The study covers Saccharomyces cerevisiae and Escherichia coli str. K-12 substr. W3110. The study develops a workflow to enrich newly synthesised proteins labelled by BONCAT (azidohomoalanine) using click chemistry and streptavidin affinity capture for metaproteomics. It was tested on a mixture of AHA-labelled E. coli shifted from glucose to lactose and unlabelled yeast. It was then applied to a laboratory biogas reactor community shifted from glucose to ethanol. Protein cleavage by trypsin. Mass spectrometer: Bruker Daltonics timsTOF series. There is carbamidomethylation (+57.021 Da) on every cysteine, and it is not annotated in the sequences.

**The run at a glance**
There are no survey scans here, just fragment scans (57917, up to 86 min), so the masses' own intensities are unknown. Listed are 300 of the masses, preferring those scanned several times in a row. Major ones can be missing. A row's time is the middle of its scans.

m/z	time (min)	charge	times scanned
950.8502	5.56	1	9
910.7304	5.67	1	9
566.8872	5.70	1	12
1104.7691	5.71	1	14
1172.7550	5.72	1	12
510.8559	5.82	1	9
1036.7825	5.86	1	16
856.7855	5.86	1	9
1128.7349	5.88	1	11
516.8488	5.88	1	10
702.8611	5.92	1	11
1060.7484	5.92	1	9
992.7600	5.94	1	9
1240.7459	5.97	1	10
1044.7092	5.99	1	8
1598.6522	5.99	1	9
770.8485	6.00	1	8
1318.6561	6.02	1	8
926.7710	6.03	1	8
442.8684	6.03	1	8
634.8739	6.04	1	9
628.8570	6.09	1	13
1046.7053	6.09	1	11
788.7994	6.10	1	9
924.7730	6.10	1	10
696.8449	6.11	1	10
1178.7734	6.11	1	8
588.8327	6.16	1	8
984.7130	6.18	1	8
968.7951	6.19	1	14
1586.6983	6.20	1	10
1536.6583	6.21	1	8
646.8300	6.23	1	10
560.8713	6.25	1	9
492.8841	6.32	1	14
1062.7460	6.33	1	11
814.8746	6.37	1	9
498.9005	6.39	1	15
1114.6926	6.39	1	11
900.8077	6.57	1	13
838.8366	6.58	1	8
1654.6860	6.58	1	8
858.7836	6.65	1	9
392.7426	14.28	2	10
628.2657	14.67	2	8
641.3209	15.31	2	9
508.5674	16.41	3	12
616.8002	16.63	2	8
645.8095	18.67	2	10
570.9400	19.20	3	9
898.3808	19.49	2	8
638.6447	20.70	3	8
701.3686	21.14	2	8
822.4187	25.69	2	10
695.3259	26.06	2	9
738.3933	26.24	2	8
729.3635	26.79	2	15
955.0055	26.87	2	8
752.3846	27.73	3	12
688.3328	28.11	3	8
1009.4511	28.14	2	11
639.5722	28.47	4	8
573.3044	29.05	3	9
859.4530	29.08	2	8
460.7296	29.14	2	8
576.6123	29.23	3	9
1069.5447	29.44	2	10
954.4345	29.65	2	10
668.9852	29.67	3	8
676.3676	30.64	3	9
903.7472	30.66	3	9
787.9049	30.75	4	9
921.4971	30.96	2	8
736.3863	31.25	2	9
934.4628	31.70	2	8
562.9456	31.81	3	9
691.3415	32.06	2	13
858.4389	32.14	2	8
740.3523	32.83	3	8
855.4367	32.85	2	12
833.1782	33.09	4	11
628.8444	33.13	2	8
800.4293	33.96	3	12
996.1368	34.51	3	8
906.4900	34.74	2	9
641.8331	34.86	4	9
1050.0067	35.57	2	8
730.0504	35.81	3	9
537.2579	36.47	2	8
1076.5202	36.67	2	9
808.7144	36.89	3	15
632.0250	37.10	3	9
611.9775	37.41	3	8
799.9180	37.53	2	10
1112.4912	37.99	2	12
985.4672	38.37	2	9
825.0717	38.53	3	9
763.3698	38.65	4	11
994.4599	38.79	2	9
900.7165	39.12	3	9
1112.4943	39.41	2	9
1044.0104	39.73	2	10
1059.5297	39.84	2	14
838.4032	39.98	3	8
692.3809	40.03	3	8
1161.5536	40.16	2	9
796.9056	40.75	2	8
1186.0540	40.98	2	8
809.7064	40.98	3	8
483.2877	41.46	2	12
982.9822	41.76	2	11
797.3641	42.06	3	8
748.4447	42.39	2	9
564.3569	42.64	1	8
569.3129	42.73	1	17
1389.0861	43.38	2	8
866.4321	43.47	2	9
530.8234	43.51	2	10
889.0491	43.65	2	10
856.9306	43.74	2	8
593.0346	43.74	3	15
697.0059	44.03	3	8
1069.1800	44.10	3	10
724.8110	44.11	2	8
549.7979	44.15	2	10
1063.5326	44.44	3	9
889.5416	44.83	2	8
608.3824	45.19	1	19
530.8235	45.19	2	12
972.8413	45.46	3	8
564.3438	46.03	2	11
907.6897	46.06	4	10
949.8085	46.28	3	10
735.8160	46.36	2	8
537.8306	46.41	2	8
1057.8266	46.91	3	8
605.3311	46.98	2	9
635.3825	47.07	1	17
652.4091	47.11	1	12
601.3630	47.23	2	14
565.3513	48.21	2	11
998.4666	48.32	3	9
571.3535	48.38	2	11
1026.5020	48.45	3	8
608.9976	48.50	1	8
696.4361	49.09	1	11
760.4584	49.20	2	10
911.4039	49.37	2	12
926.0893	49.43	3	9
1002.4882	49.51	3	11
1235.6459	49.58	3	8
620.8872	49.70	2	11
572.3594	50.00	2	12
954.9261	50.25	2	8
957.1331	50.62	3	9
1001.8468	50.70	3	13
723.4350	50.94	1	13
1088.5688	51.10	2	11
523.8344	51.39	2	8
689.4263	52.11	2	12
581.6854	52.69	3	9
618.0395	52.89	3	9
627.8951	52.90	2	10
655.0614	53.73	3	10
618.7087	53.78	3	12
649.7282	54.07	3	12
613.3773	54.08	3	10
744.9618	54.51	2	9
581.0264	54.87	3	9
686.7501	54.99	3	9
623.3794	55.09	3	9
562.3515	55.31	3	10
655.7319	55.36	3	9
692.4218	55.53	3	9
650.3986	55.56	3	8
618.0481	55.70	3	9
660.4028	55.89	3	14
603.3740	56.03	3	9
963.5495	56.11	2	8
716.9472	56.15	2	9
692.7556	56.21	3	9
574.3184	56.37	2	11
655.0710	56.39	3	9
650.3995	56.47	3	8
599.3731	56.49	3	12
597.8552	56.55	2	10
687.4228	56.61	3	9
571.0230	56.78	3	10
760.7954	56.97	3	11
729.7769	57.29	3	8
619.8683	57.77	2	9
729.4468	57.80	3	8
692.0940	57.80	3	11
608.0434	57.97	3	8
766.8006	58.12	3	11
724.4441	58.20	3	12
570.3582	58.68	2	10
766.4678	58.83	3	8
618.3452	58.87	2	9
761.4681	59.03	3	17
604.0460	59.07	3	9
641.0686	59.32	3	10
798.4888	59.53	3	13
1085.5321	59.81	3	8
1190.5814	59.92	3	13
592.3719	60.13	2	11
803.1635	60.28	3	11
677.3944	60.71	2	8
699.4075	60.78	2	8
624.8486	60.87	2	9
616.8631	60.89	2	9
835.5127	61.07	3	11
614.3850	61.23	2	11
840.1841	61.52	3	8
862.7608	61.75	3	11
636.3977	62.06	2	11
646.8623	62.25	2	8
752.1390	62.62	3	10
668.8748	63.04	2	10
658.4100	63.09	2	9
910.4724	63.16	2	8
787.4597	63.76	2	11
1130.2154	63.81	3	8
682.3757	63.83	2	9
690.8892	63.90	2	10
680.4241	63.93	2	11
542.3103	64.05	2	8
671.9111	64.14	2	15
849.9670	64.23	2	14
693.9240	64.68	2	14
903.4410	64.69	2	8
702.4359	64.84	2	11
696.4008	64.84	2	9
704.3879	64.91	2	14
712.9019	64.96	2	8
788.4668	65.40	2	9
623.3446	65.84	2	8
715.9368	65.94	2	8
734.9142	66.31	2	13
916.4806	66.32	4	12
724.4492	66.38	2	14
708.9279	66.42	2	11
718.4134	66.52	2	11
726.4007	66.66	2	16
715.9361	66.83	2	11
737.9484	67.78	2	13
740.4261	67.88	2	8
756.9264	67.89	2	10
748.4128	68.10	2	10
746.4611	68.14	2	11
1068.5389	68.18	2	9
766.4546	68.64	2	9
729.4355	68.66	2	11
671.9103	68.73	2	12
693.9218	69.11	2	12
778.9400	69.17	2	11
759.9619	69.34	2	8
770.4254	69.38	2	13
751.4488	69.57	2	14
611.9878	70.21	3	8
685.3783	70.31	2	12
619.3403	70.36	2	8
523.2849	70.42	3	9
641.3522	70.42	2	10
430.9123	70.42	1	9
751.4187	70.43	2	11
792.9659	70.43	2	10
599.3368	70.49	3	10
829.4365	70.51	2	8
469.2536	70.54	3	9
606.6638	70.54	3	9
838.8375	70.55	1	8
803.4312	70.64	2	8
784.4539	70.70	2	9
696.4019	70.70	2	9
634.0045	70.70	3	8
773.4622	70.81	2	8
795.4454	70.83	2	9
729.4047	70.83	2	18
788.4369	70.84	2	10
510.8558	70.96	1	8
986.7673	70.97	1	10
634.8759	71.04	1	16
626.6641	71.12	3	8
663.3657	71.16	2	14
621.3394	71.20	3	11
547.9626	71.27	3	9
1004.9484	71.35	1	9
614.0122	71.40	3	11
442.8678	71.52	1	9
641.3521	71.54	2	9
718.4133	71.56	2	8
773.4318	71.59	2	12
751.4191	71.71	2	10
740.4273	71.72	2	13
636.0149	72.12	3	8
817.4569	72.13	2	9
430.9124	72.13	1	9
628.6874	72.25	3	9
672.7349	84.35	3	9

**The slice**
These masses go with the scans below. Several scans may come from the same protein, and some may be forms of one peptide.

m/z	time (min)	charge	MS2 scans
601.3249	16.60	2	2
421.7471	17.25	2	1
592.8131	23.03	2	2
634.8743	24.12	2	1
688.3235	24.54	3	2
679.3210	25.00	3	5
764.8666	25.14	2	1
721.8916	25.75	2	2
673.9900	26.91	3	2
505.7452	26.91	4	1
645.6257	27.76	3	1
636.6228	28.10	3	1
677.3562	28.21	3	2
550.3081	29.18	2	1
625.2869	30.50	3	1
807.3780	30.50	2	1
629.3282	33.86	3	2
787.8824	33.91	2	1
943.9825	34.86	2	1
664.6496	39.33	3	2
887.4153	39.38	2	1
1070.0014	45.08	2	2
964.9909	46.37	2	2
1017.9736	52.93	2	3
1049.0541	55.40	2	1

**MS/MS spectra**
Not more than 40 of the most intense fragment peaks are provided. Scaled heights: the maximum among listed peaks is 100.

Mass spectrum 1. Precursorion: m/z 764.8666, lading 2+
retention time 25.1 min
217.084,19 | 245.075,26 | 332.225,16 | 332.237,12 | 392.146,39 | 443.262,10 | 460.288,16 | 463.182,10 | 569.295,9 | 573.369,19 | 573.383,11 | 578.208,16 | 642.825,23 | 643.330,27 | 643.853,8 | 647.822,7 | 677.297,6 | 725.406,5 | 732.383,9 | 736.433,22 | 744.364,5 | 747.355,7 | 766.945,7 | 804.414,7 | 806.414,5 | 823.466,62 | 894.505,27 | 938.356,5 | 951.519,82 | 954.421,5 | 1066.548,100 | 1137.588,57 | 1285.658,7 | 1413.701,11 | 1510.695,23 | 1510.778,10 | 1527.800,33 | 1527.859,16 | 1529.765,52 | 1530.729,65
Putative peptide: DEFADGASYLQGKK
P(correct): 0.99
Source protein: Ketol-acid reductoisomerase (NADP(+)) (ilvC, P05793)
Assigned peaks: a2 at 217.084, b2 at 245.075, y3 at 332.225, b3 at 392.146, y4-17 at 443.262, y4 at 460.288, b4 at 463.182, y11^2 at 569.295, y5 at 573.369, b5 at 578.208, y12^2 at 642.825, y12^2 isotope at 643.330, y6 at 736.433, y7 at 823.466, y8 at 894.505, b9-18 at 938.356, y9 at 951.519, y10 at 1066.548, y11 at 1137.588, y13 at 1413.701

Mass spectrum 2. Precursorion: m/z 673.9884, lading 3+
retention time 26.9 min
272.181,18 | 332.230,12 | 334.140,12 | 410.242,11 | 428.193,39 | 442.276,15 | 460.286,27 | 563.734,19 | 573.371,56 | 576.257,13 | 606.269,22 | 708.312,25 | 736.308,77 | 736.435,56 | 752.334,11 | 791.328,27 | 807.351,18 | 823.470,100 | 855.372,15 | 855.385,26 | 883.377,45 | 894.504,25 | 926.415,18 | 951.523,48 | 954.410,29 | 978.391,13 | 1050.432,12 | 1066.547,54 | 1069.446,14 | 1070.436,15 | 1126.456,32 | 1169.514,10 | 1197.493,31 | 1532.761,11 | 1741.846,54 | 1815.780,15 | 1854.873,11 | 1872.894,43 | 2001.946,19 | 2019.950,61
Relative to scan 1, this peptide measures about 491.22 Da heavier. The peaks in common include scan 1's y3, y4, y5, y6, y7, y8, y9 and y10. Moved by the same mass: that scan's b2 to 736.308 (b6 here), b3 to 883.377 (b7 here), b4 to 954.410 (b8 here), b5 to 1069.446 (b9 here).
Putative peptide: FMGRDEFADGASYLQGKK
P(correct): 0.99
Source protein: Ketol-acid reductoisomerase (NADP(+)) (ilvC, P05793)
Assigned peaks: y3 at 332.230, internal-FAD at 334.140, y4-18 at 442.276, y4 at 460.286, b10^2 at 563.734, y5 at 573.371, a6 at 708.312, b6 at 736.308, y6 at 736.435, y7 at 823.470, a7 at 855.385, b7 at 883.377, y8 at 894.504, a8 at 926.415, y9 at 951.523, b8 at 954.410, y10 at 1066.547, b9 at 1069.446, b10 at 1126.456, b11 at 1197.493, y16 at 1741.846, y17-18 at 1854.873, y17 at 1872.894, precursor at 2019.950

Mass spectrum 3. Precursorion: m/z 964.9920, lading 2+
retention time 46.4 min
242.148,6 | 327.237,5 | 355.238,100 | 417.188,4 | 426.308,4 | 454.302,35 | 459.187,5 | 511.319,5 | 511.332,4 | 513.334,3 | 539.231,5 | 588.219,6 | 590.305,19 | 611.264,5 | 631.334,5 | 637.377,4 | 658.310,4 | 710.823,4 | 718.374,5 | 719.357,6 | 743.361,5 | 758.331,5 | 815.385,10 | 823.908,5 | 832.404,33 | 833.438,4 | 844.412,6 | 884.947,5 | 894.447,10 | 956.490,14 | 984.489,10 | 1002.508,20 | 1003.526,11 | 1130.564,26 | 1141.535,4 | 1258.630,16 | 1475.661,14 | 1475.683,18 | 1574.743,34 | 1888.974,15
Putative peptide: (+43.01)-VVIVGCGAQGLNQGLNMR
P(correct): 0.90
Source protein: Ketol-acid reductoisomerase (NADP(+)) (ilvC, P05793)
Assigned peaks: b2 at 242.148, a3 at 327.237, b3 at 355.238, a4 at 426.308, b4 at 454.302, b5 at 511.319, y5 at 590.305, y6 at 718.374, y7-17 at 815.385, y7 at 832.404, y16^2 at 844.412, precursor-17^2 at 956.490, b10 at 984.489, y9 at 1002.508, y10 at 1130.564, y12 at 1258.630, y14 at 1475.683, y15 at 1574.743

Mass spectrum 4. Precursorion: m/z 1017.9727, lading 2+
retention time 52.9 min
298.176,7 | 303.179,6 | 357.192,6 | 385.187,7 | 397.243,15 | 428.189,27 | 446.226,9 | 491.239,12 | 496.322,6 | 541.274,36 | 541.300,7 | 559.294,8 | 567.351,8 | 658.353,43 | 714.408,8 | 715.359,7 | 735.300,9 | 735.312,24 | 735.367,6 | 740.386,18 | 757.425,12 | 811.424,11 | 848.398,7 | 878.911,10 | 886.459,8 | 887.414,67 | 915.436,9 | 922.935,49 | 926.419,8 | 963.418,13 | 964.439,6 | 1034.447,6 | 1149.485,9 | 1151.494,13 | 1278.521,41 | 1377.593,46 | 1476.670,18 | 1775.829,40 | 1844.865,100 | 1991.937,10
Putative peptide: (+43.01)-FAPSLVVEDADIDEGMQR
P(correct): 0.85
Source protein: Acetylornithine/succinyldiaminopimelate aminotransferase (argD, P18335)
Assigned peaks: internal-PSL at 298.176, y2 at 303.179, internal-PSLV at 397.243, b4-18 at 428.189, y4 at 491.239, b5-18 at 541.274, b5 at 559.294, b6 at 658.353, y6 at 735.312, b7 at 757.425, y7 at 848.398, y16-17^2 at 878.911, b8 at 886.459, y16^2 at 887.414, y17^2 at 922.935, y8 at 963.418, y9 at 1034.447, y10 at 1149.485, y11 at 1278.521, y12 at 1377.593, y13 at 1476.670, y17 at 1844.865

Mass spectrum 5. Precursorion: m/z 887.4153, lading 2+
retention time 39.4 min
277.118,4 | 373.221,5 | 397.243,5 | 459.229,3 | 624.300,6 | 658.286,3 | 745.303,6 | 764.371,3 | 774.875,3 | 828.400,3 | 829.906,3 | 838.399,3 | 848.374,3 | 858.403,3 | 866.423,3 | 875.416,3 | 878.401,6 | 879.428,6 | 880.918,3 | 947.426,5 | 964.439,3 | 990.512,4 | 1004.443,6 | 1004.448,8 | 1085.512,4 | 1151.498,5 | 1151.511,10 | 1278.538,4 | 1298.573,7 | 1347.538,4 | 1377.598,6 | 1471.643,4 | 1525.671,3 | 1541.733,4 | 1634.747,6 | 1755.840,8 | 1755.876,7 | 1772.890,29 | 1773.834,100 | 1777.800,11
Relative to scan 4, this peptide measures about 261.11 Da lighter. Recurring here: that scan's y11 and y12. Moved by the same mass: that scan's b6 to 397.243 (b4 here).
Putative peptide: PSLVVEDADIDEGMQR
P(correct): 0.55
Source protein: Acetylornithine/succinyldiaminopimelate aminotransferase (argD, P18335), if the peptide is right
Assigned peaks: b4 at 397.243, precursor-18^2 at 878.401, y11 at 1278.538, y12 at 1377.598, b14 at 1471.643, precursor at 1773.834

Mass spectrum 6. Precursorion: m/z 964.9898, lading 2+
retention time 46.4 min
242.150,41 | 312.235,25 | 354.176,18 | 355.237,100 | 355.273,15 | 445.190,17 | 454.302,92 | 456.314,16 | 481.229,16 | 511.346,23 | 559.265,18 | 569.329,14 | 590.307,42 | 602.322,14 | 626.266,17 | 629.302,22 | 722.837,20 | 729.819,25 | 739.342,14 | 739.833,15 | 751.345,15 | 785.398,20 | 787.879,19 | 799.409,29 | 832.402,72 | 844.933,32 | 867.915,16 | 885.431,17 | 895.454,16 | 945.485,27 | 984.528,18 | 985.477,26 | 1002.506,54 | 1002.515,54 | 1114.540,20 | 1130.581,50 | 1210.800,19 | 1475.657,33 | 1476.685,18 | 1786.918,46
Same precursor as scan 3 and at about the same time. The peaks in common include scan 3's b2, b3, b4, y5, y7, y9, y10 and y14.
Putative peptide: (+43.01)-VVIVGCGAQGLNQGLNMR
P(correct): 0.90
Source protein: Ketol-acid reductoisomerase (NADP(+)) (ilvC, P05793)
Assigned peaks: b2 at 242.150, b3 at 355.237, b4 at 454.302, y5 at 590.307, y14-17^2 at 729.819, y15^2 at 787.879, b8 at 799.409, y7 at 832.402, y17-17^2 at 885.431, y8 at 945.485, y9-17 at 985.477, y9 at 1002.515, y10 at 1130.581, y14 at 1475.657, y17 at 1786.918

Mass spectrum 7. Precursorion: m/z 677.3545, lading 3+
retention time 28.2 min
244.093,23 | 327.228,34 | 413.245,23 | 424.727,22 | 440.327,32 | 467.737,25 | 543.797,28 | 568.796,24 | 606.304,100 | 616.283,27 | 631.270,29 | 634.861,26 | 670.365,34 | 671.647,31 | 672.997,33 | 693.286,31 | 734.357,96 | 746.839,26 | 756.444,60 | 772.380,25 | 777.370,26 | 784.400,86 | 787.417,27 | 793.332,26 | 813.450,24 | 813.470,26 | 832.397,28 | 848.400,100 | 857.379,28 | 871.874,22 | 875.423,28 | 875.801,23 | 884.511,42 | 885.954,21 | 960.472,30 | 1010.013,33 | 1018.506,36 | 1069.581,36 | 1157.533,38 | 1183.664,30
Putative peptide: KVVIVGCGAQGLNQGLNM(+15.99)R
P(correct): 0.99
Source protein: Ketol-acid reductoisomerase (NADP(+)) (ilvC, P05793)
Assigned peaks: b4 at 440.327, y5 at 606.304, y6-64 at 670.365, y6 at 734.357, b7 at 756.444, b8 at 813.470, y7 at 848.400, b9 at 884.511, y9 at 1018.506, b11 at 1069.581

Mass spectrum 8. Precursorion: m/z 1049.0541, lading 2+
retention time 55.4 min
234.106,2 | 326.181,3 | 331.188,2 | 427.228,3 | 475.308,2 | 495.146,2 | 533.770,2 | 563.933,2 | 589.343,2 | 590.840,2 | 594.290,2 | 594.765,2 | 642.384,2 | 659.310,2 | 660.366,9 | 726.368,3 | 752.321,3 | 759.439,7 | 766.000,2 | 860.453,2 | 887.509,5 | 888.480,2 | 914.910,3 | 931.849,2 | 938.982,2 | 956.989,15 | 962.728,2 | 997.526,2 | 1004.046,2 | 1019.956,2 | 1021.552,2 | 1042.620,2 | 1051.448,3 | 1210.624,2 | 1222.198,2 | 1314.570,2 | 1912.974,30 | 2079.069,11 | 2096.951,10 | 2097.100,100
Putative peptide: IAPDLSEEELIQVADSLVR
P(correct): 0.90
Source protein: Dihydroorotate dehydrogenase (quinone) (pyrD, P0A7E2)
Assigned peaks: y6 at 660.366, b7 at 726.368, y7 at 759.439, y8 at 887.509, y17^2 at 956.989, b11 at 1210.624, y17 at 1912.974, precursor at 2097.100

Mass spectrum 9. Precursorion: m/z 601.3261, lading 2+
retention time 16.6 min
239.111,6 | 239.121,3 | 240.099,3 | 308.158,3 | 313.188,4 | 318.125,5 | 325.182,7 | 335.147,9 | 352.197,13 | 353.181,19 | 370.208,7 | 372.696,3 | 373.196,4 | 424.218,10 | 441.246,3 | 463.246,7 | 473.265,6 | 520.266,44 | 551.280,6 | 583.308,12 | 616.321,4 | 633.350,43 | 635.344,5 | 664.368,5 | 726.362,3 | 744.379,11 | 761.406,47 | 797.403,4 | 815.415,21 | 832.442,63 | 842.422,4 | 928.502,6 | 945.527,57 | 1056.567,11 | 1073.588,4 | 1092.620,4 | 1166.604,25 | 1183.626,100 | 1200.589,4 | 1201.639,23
Putative peptide: QQLAQLGKCR
P(correct): 0.99
Source protein: Ketol-acid reductoisomerase (NADP(+)) (ilvC, P05793)
Assigned peaks: b2-18 at 239.111, b2-17 at 240.099, internal-QLA at 313.188, y2-17 at 318.125, y2 at 335.147, b3-18 at 352.197, b3-17 at 353.181, b3 at 370.208, y6-17^2 at 372.696, b4-17 at 424.218, b4 at 441.246, y3 at 463.246, y8^2 at 473.265, y4 at 520.266, y5-17 at 616.321, y5 at 633.350, b6-18 at 664.368, y6-17 at 744.379, y6 at 761.406, y7-17 at 815.415, y7 at 832.442, y8-17 at 928.502, y8 at 945.527, y9-17 at 1056.567, y9 at 1073.588, precursor at 1201.639

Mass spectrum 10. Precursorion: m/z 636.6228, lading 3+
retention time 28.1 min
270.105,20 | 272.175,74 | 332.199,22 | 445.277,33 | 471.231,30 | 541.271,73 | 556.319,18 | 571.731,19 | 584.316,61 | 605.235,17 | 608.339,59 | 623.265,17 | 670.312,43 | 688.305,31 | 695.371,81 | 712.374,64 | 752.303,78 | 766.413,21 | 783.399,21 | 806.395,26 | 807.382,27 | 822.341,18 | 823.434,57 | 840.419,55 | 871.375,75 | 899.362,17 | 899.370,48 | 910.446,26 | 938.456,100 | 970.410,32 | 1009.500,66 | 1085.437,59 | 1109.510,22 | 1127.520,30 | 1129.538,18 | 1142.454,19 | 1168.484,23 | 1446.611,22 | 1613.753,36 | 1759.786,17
Putative peptide: FM(+15.99)GRDEFADGASYLQGK
P(correct): 0.99
Source protein: Ketol-acid reductoisomerase (NADP(+)) (ilvC, P05793)
Assigned peaks: y3 at 332.199, y4 at 445.277, b10^2 at 571.731, y5 at 608.339, b5 at 623.265, b6-64 at 688.305, y6 at 695.371, b6 at 752.303, y7 at 766.413, y8-17 at 806.395, y15^2 at 807.382, y8 at 823.434, a7 at 871.375, b7 at 899.370, y9 at 938.456, b8 at 970.410, y10 at 1009.500, b9 at 1085.437, b10 at 1142.454, y15 at 1613.753

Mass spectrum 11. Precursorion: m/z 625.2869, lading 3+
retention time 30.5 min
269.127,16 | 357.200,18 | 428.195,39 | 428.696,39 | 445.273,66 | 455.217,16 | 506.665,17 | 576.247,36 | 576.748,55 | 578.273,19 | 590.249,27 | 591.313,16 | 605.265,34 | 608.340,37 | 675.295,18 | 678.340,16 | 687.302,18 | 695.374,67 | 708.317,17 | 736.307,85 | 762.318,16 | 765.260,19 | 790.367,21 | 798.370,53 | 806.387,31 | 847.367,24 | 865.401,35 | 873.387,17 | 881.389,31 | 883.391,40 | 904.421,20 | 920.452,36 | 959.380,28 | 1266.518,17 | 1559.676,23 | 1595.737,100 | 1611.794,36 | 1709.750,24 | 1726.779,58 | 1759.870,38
Compared with scan 10, this peptide measures about 34.01 Da lighter. The peaks in common include that scan's y4, y5 and y6.
Putative peptide: FMGRDEFAD(-18.01)GASYLQGK
P(correct): 0.85
Source protein: Ketol-acid reductoisomerase (NADP(+)) (ilvC, P05793)
Assigned peaks: y4 at 445.273, b11^2 at 590.249, y5-17 at 591.313, y5 at 608.340, y6-17 at 678.340, y6 at 695.374, a6 at 708.317, b6 at 736.307, y15^2 at 798.370, b7 at 883.391, y9 at 920.452, b12 at 1266.518, y15 at 1595.737, b16-18 at 1709.750, y16 at 1726.779

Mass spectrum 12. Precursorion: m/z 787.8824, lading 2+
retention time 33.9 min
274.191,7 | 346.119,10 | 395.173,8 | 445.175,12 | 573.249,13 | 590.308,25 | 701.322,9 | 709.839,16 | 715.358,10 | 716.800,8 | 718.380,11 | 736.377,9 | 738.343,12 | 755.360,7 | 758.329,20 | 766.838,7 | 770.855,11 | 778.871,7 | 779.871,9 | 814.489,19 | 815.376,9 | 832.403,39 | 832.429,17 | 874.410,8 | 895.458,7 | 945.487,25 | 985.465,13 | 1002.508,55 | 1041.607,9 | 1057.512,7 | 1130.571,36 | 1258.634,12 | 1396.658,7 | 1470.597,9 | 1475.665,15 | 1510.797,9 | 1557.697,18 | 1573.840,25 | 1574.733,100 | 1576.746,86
Compared with scan 6, the neutral mass is about 354.21 Da lighter. The peaks in common include scan 6's y5, y7, y8, y9, y10 and y14.
Putative peptide: VGCGAQGLNQGLNMR
P(correct): 0.99
Source protein: Ketol-acid reductoisomerase (NADP(+)) (ilvC, P05793)
Assigned peaks: internal-GCGA at 346.119, b6 at 573.249, y5 at 590.308, y13-17^2 at 701.322, y13^2 at 709.839, y6 at 718.380, y14^2 at 738.343, precursor-18^2 at 778.871, y7-17 at 815.376, y7 at 832.403, y8 at 945.487, b10 at 985.465, y9 at 1002.508, y10 at 1130.571, y12 at 1258.634, y14 at 1475.665

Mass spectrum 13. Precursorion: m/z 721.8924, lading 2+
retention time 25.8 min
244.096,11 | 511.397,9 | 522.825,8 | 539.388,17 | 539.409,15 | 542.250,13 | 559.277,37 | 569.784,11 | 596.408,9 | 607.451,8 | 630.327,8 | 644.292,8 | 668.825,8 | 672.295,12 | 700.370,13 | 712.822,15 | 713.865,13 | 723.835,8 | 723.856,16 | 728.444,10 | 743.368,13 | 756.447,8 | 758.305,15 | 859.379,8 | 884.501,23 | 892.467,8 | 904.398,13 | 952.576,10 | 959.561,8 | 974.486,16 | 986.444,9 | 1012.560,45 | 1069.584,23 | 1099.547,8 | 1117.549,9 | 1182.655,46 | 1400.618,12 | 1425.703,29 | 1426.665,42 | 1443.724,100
Relative to scan 7, this peptide measures about 587.27 Da lighter. Recurring here: scan 7's b7, b9 and b11.
Putative peptide: KVVIVGCGAQGLNQ
P(correct): 0.99
Source protein: Ketol-acid reductoisomerase (NADP(+)) (ilvC, P05793)
Assigned peaks: y2-17 at 244.096, a5 at 511.397, b5 at 539.388, y5-17 at 542.250, y5 at 559.277, b6 at 596.408, y6 at 630.327, a7 at 728.444, b7 at 756.447, b9 at 884.501, y9 at 904.398, y10-17 at 986.444, b10 at 1012.560, b11 at 1069.584, b12 at 1182.655

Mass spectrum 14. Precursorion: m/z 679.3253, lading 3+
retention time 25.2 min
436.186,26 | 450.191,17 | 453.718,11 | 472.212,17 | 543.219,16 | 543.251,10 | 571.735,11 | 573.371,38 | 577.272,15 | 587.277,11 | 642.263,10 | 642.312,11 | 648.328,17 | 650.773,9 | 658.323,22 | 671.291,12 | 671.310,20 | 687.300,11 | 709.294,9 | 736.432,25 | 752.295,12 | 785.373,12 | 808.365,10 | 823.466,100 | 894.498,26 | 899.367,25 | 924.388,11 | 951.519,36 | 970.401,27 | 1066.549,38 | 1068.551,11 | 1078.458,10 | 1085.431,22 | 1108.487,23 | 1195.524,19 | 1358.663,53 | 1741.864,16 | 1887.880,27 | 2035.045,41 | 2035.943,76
Relative to scan 2, this peptide measures about 16.01 Da heavier. The peaks in common include scan 2's y5, y6, y7, y8, y9, y10 and y16. Shifted by that mass, divided by the ion's charge: scan 2's b7 to 899.367, b8 to 970.401, b10^2 to 571.735.
Putative peptide: FM(+15.99)GRDEFADGASYLQGKK
P(correct): 0.99
Source protein: Ketol-acid reductoisomerase (NADP(+)) (ilvC, P05793)
Assigned peaks: b7^2 at 450.191, b9^2 at 543.219, b10^2 at 571.735, y5 at 573.371, b12-17^2 at 642.263, b12^2 at 650.773, y6 at 736.432, b6 at 752.295, y7 at 823.466, y8 at 894.498, b7 at 899.367, y9 at 951.519, b8 at 970.401, y10 at 1066.549, b10-64 at 1078.458, b9 at 1085.431, y16 at 1741.864, precursor at 2035.943

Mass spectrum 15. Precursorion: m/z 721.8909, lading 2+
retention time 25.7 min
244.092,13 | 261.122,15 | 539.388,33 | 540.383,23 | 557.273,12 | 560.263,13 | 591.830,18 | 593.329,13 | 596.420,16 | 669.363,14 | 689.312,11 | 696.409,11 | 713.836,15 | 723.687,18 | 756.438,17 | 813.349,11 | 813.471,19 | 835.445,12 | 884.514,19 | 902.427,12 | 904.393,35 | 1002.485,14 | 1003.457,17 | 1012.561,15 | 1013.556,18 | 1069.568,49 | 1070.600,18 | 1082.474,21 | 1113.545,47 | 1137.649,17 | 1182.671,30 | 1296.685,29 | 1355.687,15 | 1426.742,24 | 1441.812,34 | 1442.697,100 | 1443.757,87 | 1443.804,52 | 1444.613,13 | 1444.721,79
Same precursor as scan 13 and at about the same time. Shared peaks include that scan's b5, b6, b7, b9, b10, b11, b12 and y9.
Putative peptide: KVVIVGCGAQGLNQ
P(correct): 0.99
Source protein: Ketol-acid reductoisomerase (NADP(+)) (ilvC, P05793)
Assigned peaks: y2-17 at 244.092, y2 at 261.122, b5 at 539.388, b12^2 at 591.830, b6 at 596.420, b7 at 756.438, b8 at 813.471, b9 at 884.514, y9 at 904.393, y10 at 1003.457, b10 at 1012.561, b10 isotope at 1013.556, b11 at 1069.568, b12 at 1182.671, b13 at 1296.685

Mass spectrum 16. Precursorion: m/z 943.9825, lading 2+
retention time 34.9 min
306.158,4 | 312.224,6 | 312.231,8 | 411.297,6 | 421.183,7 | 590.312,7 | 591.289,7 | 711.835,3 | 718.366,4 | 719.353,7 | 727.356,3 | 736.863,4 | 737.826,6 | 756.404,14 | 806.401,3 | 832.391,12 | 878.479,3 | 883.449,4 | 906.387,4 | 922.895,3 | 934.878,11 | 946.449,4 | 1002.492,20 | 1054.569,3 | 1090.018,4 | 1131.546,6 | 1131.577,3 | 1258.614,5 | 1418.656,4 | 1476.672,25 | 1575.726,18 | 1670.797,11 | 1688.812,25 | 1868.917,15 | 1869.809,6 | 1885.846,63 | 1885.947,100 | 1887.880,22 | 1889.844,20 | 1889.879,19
Putative peptide: VVIVGCGAQGLNQGLN(+0.98)MR
P(correct): 0.95
Source protein: Ketol-acid reductoisomerase (NADP(+)) (ilvC, P05793)
Assigned peaks: y2 at 306.158, internal-VIV at 312.224, b3 at 312.231, b4 at 411.297, y3 at 421.183, y5 at 591.289, y6 at 719.353, b8 at 756.404, b11 at 1054.569, y10 at 1131.546, y14 at 1476.672, y15 at 1575.726, y16 at 1688.812

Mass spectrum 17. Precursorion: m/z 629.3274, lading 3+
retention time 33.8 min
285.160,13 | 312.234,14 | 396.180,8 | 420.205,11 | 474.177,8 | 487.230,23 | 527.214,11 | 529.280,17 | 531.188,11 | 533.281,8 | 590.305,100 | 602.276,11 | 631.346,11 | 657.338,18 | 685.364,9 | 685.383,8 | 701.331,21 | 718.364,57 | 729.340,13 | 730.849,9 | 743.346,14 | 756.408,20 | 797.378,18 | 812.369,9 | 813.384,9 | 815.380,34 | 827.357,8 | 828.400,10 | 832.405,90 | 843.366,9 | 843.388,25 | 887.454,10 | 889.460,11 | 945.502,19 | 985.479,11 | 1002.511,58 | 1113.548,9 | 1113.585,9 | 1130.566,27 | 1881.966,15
Relative to scan 16, this peptide measures about 0.99 Da lighter. Shared peaks include scan 16's b3 and b8. Moved by the same mass: that scan's y5 to 590.305, y6 to 718.364, y10 to 1130.566.
Putative peptide: VVIVGCGAQGLNQGLNMR
P(correct): 0.99
Source protein: Ketol-acid reductoisomerase (NADP(+)) (ilvC, P05793)
Assigned peaks: b3 at 312.234, y3 at 420.205, y4 at 533.281, y5 at 590.305, b7 at 685.364, y6-17 at 701.331, y6 at 718.364, b8 at 756.408, y7-17 at 815.380, y7 at 832.405, y8 at 945.502, y9-17 at 985.479, y9 at 1002.511, y10-17 at 1113.548, y10 at 1130.566

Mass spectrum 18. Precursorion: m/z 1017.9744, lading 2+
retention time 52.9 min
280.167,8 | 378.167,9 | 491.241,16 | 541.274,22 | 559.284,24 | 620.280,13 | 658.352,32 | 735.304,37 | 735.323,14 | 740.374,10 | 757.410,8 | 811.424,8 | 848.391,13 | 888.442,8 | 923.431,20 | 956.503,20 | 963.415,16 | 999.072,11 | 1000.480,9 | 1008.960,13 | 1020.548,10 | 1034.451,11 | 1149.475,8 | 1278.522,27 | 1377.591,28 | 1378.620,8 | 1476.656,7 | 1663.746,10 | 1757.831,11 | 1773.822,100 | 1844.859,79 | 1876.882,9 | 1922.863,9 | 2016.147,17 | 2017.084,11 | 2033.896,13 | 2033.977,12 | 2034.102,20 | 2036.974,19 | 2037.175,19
The same precursor as scan 4 and at about the same time. Shared peaks include scan 4's y7, y8, y9, y10, y11, y12, y13 and y17.
Putative peptide: (+43.01)-FAPSLVVEDADIDEGMQR
P(correct): 0.90
Source protein: Acetylornithine/succinyldiaminopimelate aminotransferase (argD, P18335)
Assigned peaks: y4 at 491.241, b5-18 at 541.274, b5 at 559.284, y5 at 620.280, b6 at 658.352, y6 at 735.304, y7 at 848.391, y8 at 963.415, precursor-18^2 at 1008.960, y9 at 1034.451, y10 at 1149.475, y11 at 1278.522, y12 at 1377.591, y13 at 1476.656, y16 at 1773.822, y17 at 1844.859

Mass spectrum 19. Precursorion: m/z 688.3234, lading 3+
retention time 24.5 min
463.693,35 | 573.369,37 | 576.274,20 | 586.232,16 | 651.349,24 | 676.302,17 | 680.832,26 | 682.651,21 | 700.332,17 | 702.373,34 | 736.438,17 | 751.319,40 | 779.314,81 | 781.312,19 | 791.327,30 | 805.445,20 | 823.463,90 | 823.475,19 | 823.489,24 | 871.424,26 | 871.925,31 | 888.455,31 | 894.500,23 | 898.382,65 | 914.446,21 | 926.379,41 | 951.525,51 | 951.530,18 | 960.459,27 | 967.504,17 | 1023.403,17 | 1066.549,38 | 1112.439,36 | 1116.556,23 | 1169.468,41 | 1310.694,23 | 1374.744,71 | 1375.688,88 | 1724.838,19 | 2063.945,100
Compared with scan 2, this peptide measures about 43.01 Da heavier. Shared peaks include scan 2's y5, y6, y7, y8, y9 and y10. Moved by the same mass: that scan's b6 to 779.314, b7 to 926.379, b9 to 1112.439, b10 to 1169.468.
Putative peptide: (+43.01)-FMGRDEFADGASYLQGKK
P(correct): 0.80
Source protein: Ketol-acid reductoisomerase (NADP(+)) (ilvC, P05793), if the peptide is right
Assigned peaks: b7^2 at 463.693, y5 at 573.369, precursor-17^3 at 682.651, y6 at 736.438, a6 at 751.319, b6 at 779.314, y7-18 at 805.445, y7 at 823.463, y16^2 at 871.424, y16^2 isotope at 871.925, y8 at 894.500, a7 at 898.382, b7 at 926.379, y9 at 951.525, y10 at 1066.549, b9 at 1112.439, b10 at 1169.468

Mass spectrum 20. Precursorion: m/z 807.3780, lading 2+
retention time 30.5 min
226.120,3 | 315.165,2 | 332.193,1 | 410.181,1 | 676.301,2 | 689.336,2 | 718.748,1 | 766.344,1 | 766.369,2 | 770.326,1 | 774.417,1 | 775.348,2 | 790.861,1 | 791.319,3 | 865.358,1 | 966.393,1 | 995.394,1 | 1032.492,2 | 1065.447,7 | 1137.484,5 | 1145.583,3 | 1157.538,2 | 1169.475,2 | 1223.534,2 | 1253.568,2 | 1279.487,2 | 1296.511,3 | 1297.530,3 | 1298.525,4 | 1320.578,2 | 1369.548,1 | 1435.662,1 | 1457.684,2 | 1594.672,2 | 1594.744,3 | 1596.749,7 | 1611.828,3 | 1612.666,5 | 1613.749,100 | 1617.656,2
Relative to scan 10, the neutral mass is about 294.11 Da lighter. Shared peaks include scan 10's y3. Moved by the same mass: that scan's b8 to 676.301 (b6 here), b9 to 791.319 (b7 here).
Putative peptide: GRDEFADGASYLQGK
P(correct): 0.60
Source protein: Ketol-acid reductoisomerase (NADP(+)) (ilvC, P05793), if the peptide is right
Assigned peaks: y3-17 at 315.165, y3 at 332.193, b6 at 676.301, b7 at 791.319, b11 at 1169.475, precursor at 1613.749

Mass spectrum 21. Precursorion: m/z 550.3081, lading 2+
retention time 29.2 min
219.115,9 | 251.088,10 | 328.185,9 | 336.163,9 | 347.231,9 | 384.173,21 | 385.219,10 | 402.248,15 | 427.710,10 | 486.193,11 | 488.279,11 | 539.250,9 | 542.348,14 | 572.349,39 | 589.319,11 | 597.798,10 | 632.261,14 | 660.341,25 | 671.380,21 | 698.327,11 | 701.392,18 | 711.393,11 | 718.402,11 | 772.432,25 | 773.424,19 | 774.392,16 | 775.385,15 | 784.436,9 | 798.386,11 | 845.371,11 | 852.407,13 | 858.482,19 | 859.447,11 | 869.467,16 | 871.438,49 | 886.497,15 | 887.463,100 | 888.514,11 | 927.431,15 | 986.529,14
Putative peptide: LVDAEGLINR
P(correct): 0.99
Source protein: Dihydroorotate dehydrogenase (quinone) (pyrD, P0A7E2)
Assigned peaks: b3 at 328.185, y3-17 at 385.219, y3 at 402.248, y5 at 572.349, y6 at 701.392, y7 at 772.432, y8 at 887.463, y9 at 986.529

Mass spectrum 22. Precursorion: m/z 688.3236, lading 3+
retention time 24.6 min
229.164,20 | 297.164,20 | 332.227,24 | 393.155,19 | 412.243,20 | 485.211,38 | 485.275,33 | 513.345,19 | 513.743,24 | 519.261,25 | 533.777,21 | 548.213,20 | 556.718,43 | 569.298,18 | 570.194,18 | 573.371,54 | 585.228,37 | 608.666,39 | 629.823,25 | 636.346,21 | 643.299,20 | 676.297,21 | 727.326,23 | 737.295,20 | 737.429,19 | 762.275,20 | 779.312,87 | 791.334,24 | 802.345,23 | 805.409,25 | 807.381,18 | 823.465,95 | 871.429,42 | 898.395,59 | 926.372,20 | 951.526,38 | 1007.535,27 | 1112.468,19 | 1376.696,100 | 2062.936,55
Against scan 2, this peptide measures about 43.01 Da heavier. The peaks in common include that scan's y3, y5, y7 and y9. Shifted by that mass, divided by the ion's charge: scan 2's b6 to 779.312, b7 to 926.372, b10^2 to 585.228.
Putative peptide: (+43.01)-FMGRDEFADGASYLQGKK
P(correct): 0.80
Source protein: Ketol-acid reductoisomerase (NADP(+)) (ilvC, P05793), if the peptide is right
Assigned peaks: y3 at 332.227, y7^2 at 412.243, y10^2 at 533.777, b9-17^2 at 548.213, b9^2 at 556.718, y11^2 at 569.298, y5 at 573.371, b10^2 at 585.228, b13-17^2 at 737.295, b6-17 at 762.275, b6 at 779.312, b14^2 at 802.345, y7 at 823.465, y16^2 at 871.429, b7 at 926.372, y9 at 951.526

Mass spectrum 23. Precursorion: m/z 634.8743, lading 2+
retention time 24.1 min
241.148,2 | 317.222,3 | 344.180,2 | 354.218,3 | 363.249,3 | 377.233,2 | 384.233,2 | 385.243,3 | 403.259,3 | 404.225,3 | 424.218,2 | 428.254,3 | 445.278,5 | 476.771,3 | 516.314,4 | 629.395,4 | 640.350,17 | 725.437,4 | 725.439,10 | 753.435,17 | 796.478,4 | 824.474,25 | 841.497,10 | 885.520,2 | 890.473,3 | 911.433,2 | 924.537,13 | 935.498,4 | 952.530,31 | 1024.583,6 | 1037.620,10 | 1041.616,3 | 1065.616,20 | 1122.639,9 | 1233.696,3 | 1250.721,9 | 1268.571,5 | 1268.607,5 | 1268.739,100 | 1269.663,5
Putative peptide: NLRQQLAQLGK
P(correct): 0.99
Source protein: Ketol-acid reductoisomerase (NADP(+)) (ilvC, P05793)
Assigned peaks: y3 at 317.222, b3 at 384.233, b7-17^2 at 404.225, y4-17 at 428.254, y4 at 445.278, b8^2 at 476.771, y5 at 516.314, y6 at 629.395, b5 at 640.350, a6 at 725.439, b6 at 753.435, a7 at 796.478, b7 at 824.474, y8 at 885.520, a8 at 924.537, b8-17 at 935.498, b8 at 952.530, y9-17 at 1024.583, a9 at 1037.620, y9 at 1041.616, b9 at 1065.616, b10 at 1122.639, precursor at 1268.739

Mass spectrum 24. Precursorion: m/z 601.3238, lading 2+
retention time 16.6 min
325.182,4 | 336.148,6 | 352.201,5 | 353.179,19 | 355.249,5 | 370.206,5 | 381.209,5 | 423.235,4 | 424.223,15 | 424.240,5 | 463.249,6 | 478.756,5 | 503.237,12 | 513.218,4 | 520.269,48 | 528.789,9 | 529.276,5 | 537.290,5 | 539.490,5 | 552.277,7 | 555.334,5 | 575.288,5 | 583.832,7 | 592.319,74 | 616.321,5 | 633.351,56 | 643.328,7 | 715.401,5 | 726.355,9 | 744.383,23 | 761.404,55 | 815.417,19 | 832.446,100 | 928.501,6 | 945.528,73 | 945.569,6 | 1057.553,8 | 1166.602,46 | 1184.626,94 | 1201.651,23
The same precursor as scan 9 and at about the same time. Shared peaks include that scan's b3, y3, y4, y5, y6, y7 and y8.
Putative peptide: QQLAQLGKCR
P(correct): 0.99
Source protein: Ketol-acid reductoisomerase (NADP(+)) (ilvC, P05793)
Assigned peaks: b3-18 at 352.201, b3-17 at 353.179, b3 at 370.206, y6^2 at 381.209, b4-18 at 423.235, b4-17 at 424.223, y3 at 463.249, y4-17 at 503.237, y4 at 520.269, y9-17^2 at 528.789, y9^2 at 537.290, b5-17 at 552.277, precursor-18^2 at 592.319, y5-17 at 616.321, y5 at 633.351, y6-17 at 744.383, y6 at 761.404, y7-17 at 815.417, y7 at 832.446, y8-17 at 928.501, y8 at 945.528, precursor at 1201.651

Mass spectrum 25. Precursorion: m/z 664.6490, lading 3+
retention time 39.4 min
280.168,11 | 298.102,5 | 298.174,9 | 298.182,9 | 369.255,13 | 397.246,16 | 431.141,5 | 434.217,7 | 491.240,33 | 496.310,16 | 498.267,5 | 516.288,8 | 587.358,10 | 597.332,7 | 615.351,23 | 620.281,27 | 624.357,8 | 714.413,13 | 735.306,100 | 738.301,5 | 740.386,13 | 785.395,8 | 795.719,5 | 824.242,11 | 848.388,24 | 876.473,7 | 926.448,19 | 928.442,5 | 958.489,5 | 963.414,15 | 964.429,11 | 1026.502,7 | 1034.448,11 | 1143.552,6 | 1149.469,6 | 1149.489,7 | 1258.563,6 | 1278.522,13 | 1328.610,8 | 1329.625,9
Against scan 4, the neutral mass is about 43.01 Da lighter. Shared peaks include scan 4's y4, y6, y7, y8, y9, y10 and y11. Moved by the same mass: scan 4's b5 to 516.288, b6 to 615.351, b7 to 714.413.
Putative peptide: FAPSLVVEDADIDEGMQR
P(correct): 0.99
Source protein: Acetylornithine/succinyldiaminopimelate aminotransferase (argD, P18335)
Assigned peaks: internal-PSL at 298.174, internal-PSLV at 397.246, internal-EDAD at 431.141, y3 at 434.217, y4 at 491.240, internal-PSLVV at 496.310, b5-18 at 498.267, b5 at 516.288, b6-18 at 597.332, b6 at 615.351, y5 at 620.281, b7 at 714.413, y6 at 735.306, y7 at 848.388, b9 at 958.489, y8 at 963.414, y9 at 1034.448, y10 at 1149.489, y11 at 1278.522

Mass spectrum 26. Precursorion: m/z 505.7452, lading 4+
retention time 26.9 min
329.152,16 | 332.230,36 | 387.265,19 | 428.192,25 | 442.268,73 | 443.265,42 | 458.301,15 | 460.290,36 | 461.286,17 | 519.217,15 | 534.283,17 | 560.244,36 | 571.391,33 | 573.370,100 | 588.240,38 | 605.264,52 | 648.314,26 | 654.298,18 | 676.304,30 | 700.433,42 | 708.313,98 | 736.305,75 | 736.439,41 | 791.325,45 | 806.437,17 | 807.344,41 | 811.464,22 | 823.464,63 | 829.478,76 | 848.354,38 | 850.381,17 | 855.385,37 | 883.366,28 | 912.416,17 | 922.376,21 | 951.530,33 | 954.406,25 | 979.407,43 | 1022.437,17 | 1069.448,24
Same neutral mass as scan 2, at another charge and at about the same time. The peaks in common include that scan's b8, b9, y3, y4, y5, y6, y7 and y9.
Putative peptide: FMGRDEFADGASYLQGKK
P(correct): 0.99
Source protein: Ketol-acid reductoisomerase (NADP(+)) (ilvC, P05793)
Assigned peaks: y3 at 332.230, y4-17 at 443.265, y4 at 460.290, y5 at 573.370, a6 at 708.313, b6 at 736.305, y6 at 736.439, y7-17 at 806.437, y7 at 823.464, a7 at 855.385, b7 at 883.366, y9 at 951.530, b8 at 954.406, b9 at 1069.448

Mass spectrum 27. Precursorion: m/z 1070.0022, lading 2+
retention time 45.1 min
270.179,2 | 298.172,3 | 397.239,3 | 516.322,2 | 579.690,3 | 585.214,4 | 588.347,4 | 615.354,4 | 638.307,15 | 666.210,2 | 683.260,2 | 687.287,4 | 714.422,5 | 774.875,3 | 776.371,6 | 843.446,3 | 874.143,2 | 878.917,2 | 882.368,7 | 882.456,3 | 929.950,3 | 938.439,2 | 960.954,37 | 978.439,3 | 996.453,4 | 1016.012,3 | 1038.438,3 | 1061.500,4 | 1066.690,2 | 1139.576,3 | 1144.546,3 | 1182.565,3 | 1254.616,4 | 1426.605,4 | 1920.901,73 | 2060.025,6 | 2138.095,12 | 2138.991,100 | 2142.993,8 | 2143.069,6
Against scan 25, the neutral mass is about 147.06 Da heavier. The peaks in common include scan 25's b6 and b7. Shifted by that mass: scan 25's y4 to 638.307 (y5 here), y6 to 882.368 (y7 here).
Putative peptide: FAPSLVVEDADIDEGMQRF
P(correct): 0.90
Source protein: Acetylornithine/succinyldiaminopimelate aminotransferase (argD, P18335)
Assigned peaks: b6 at 615.354, y5 at 638.307, b7 at 714.422, b8 at 843.446, y7 at 882.368, y17^2 at 960.954, y8-17 at 978.439, y18^2 at 996.453, precursor-17^2 at 1061.500, b11 at 1144.546, y17 at 1920.901, precursor at 2138.991

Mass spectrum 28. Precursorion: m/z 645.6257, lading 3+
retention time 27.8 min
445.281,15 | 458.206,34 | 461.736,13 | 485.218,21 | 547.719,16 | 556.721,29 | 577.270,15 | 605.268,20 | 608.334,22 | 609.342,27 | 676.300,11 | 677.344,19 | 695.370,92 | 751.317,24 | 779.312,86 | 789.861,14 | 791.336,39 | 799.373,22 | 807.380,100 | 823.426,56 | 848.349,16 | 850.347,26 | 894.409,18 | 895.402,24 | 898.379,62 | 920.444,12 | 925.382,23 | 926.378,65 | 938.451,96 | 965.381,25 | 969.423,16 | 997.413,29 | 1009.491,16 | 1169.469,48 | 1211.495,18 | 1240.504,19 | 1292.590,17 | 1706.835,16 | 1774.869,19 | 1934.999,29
Compared with scan 10, the neutral mass is about 27.01 Da heavier. Shared peaks include scan 10's y4, y5, y6, y8, y9, y10 and y15^2. Moved by the same mass: that scan's b6 to 779.312, b7 to 926.378, b8 to 997.413, b10 to 1169.469.
Putative peptide: (+43.01)-FMGRDEFADGASYLQGK
P(correct): 0.55
Source protein: Ketol-acid reductoisomerase (NADP(+)) (ilvC, P05793), if the peptide is right
Assigned peaks: y4 at 445.281, b9-18^2 at 547.719, b9^2 at 556.721, y5 at 608.334, y6 at 695.370, a6 at 751.317, b6 at 779.312, y15^2 at 807.380, y8 at 823.426, a7 at 898.379, y9-18 at 920.444, b7 at 926.378, y9 at 938.451, a8 at 969.423, b8 at 997.413, y10 at 1009.491, b10 at 1169.469, b11 at 1240.504

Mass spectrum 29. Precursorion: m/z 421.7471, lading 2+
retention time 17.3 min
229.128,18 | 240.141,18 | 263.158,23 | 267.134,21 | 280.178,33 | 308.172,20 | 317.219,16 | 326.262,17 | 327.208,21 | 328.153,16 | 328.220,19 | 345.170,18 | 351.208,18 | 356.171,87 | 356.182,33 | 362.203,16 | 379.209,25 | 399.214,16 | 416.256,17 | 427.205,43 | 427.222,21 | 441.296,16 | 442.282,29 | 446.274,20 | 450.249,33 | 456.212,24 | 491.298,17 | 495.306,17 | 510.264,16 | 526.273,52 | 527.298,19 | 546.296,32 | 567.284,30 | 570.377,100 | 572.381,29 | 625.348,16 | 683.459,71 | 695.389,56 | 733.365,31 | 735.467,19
Putative peptide: no reliable match

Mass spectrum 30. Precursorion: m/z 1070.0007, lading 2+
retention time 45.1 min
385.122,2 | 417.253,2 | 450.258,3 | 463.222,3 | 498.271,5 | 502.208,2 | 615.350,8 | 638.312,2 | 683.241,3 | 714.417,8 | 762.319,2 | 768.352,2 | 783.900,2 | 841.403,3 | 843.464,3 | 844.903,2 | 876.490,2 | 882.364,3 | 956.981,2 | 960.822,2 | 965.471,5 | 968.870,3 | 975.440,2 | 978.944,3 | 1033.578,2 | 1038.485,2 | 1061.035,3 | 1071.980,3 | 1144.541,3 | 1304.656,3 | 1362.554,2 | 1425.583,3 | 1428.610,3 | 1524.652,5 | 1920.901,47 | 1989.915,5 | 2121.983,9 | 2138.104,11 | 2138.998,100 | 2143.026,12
The same precursor as scan 27 and at about the same time. Shared peaks include scan 27's b6, b7, b8, b11, y5, y7 and y17.
Putative peptide: FAPSLVVEDADIDEGMQRF
P(correct): 0.90
Source protein: Acetylornithine/succinyldiaminopimelate aminotransferase (argD, P18335)
Assigned peaks: b5-18 at 498.271, b6 at 615.350, y5 at 638.312, b7 at 714.417, b8 at 843.464, y7 at 882.364, b18-17^2 at 978.944, b11 at 1144.541, y12 at 1425.583, y13 at 1524.652, y17 at 1920.901, precursor at 2138.998

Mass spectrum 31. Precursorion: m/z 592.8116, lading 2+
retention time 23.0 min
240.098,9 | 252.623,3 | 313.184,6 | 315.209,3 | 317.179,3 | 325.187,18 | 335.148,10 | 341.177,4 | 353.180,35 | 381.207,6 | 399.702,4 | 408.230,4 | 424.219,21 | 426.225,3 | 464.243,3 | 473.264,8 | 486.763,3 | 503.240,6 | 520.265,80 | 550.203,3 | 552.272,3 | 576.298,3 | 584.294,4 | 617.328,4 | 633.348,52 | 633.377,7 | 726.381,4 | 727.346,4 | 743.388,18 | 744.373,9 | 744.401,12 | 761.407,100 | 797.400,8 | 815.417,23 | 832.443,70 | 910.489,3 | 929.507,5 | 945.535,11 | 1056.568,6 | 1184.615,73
Against scan 24, the neutral mass is about 17.02 Da lighter. Recurring here: that scan's y4, y5, y6, y6^2, y7 and y8. Shifted by that mass: that scan's b3 to 353.180.
Putative peptide: (-17.03)-QQLAQLGKCR
P(correct): 0.99
Source protein: Ketol-acid reductoisomerase (NADP(+)) (ilvC, P05793)
Assigned peaks: b2 at 240.098, internal-QLA at 313.184, y5^2 at 317.179, a3 at 325.187, y2 at 335.148, b3 at 353.180, y6^2 at 381.207, b4 at 424.219, y8^2 at 473.264, y4-17 at 503.240, y4 at 520.265, b5 at 552.272, precursor-17^2 at 584.294, y5 at 633.348, y6-17 at 744.373, y6 at 761.407, y7-17 at 815.417, y7 at 832.443, y8 at 945.535, y9-17 at 1056.568, precursor at 1184.615

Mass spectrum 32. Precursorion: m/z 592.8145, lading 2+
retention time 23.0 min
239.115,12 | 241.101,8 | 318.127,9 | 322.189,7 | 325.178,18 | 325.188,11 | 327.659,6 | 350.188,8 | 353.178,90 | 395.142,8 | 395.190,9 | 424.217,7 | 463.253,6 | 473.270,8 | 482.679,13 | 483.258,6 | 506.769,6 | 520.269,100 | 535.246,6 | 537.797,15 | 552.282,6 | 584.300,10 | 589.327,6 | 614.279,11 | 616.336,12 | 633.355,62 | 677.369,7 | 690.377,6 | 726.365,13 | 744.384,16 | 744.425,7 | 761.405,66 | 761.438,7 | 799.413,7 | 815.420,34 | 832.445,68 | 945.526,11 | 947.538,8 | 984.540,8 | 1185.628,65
The same precursor as scan 31 and at about the same time. Recurring here: scan 31's b4, b5, y4, y5, y6, y7, y8 and y8^2.
Putative peptide: (-17.03)-QQLAQLGKCR
P(correct): 0.99
Source protein: Ketol-acid reductoisomerase (NADP(+)) (ilvC, P05793)
Assigned peaks: y2-17 at 318.127, a3 at 325.188, b3 at 353.178, b4 at 424.217, y3 at 463.253, y8^2 at 473.270, y4 at 520.269, b5-17 at 535.246, b5 at 552.282, precursor-17^2 at 584.300, y5 at 633.355, y6-17 at 744.384, y6 at 761.405, y7-17 at 815.420, y7 at 832.445, y8 at 945.526

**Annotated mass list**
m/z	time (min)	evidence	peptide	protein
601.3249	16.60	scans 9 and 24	QQLAQLGKCR	ilvC
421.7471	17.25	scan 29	not assigned	-
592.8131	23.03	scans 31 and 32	(-17.03)-QQLAQLGKCR	ilvC
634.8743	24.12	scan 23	NLRQQLAQLGK	ilvC
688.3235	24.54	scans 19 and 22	(+43.01)-FMGRDEFADGASYLQGKK (uncertain)	ilvC, if the peptide is right
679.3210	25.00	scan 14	FM(+15.99)GRDEFADGASYLQGKK	ilvC
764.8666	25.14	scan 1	DEFADGASYLQGKK	ilvC
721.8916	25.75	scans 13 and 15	KVVIVGCGAQGLNQ	ilvC
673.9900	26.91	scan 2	FMGRDEFADGASYLQGKK	ilvC
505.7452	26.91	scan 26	FMGRDEFADGASYLQGKK	ilvC
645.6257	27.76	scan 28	(+43.01)-FMGRDEFADGASYLQGK (uncertain)	ilvC, if the peptide is right
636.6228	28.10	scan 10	FM(+15.99)GRDEFADGASYLQGK	ilvC
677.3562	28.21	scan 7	KVVIVGCGAQGLNQGLNM(+15.99)R	ilvC
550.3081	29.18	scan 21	LVDAEGLINR	pyrD
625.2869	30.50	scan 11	FMGRDEFAD(-18.01)GASYLQGK	ilvC
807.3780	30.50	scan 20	GRDEFADGASYLQGK (uncertain)	ilvC, if the peptide is right
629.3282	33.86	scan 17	VVIVGCGAQGLNQGLNMR	ilvC
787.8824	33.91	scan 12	VGCGAQGLNQGLNMR	ilvC
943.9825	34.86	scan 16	VVIVGCGAQGLNQGLN(+0.98)MR	ilvC
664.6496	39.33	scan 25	FAPSLVVEDADIDEGMQR	argD
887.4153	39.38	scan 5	PSLVVEDADIDEGMQR (uncertain)	argD, if the peptide is right
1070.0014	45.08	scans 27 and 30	FAPSLVVEDADIDEGMQRF	argD
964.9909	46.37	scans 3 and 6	(+43.01)-VVIVGCGAQGLNQGLNMR	ilvC
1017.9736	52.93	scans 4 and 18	(+43.01)-FAPSLVVEDADIDEGMQR	argD
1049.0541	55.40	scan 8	IAPDLSEEELIQVADSLVR	pyrD

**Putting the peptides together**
- Scans 1, 2, 3, 6, 7, 9, 10, 11, 12, 13, 14, 15, 16, 17, 23, 24, 26, 31 and 32: 9 peptides of Ketol-acid reductoisomerase (NADP(+)) (ilvC, P05793). These scans cover residues 9-57 of its 491 residues. Scans 19, 20, 22 and 28 may belong here too.
- Scans 4, 18, 25, 27 and 30: 2 peptides of Acetylornithine/succinyldiaminopimelate aminotransferase (argD, P18335). These scans cover residues 378-396 of its 406 residues. Scan 5 may belong here too.
- Scans 8 and 21: 2 peptides of Dihydroorotate dehydrogenase (quinone) (pyrD, P0A7E2). These scans cover residues 103-112 and 218-236 of its 336 residues.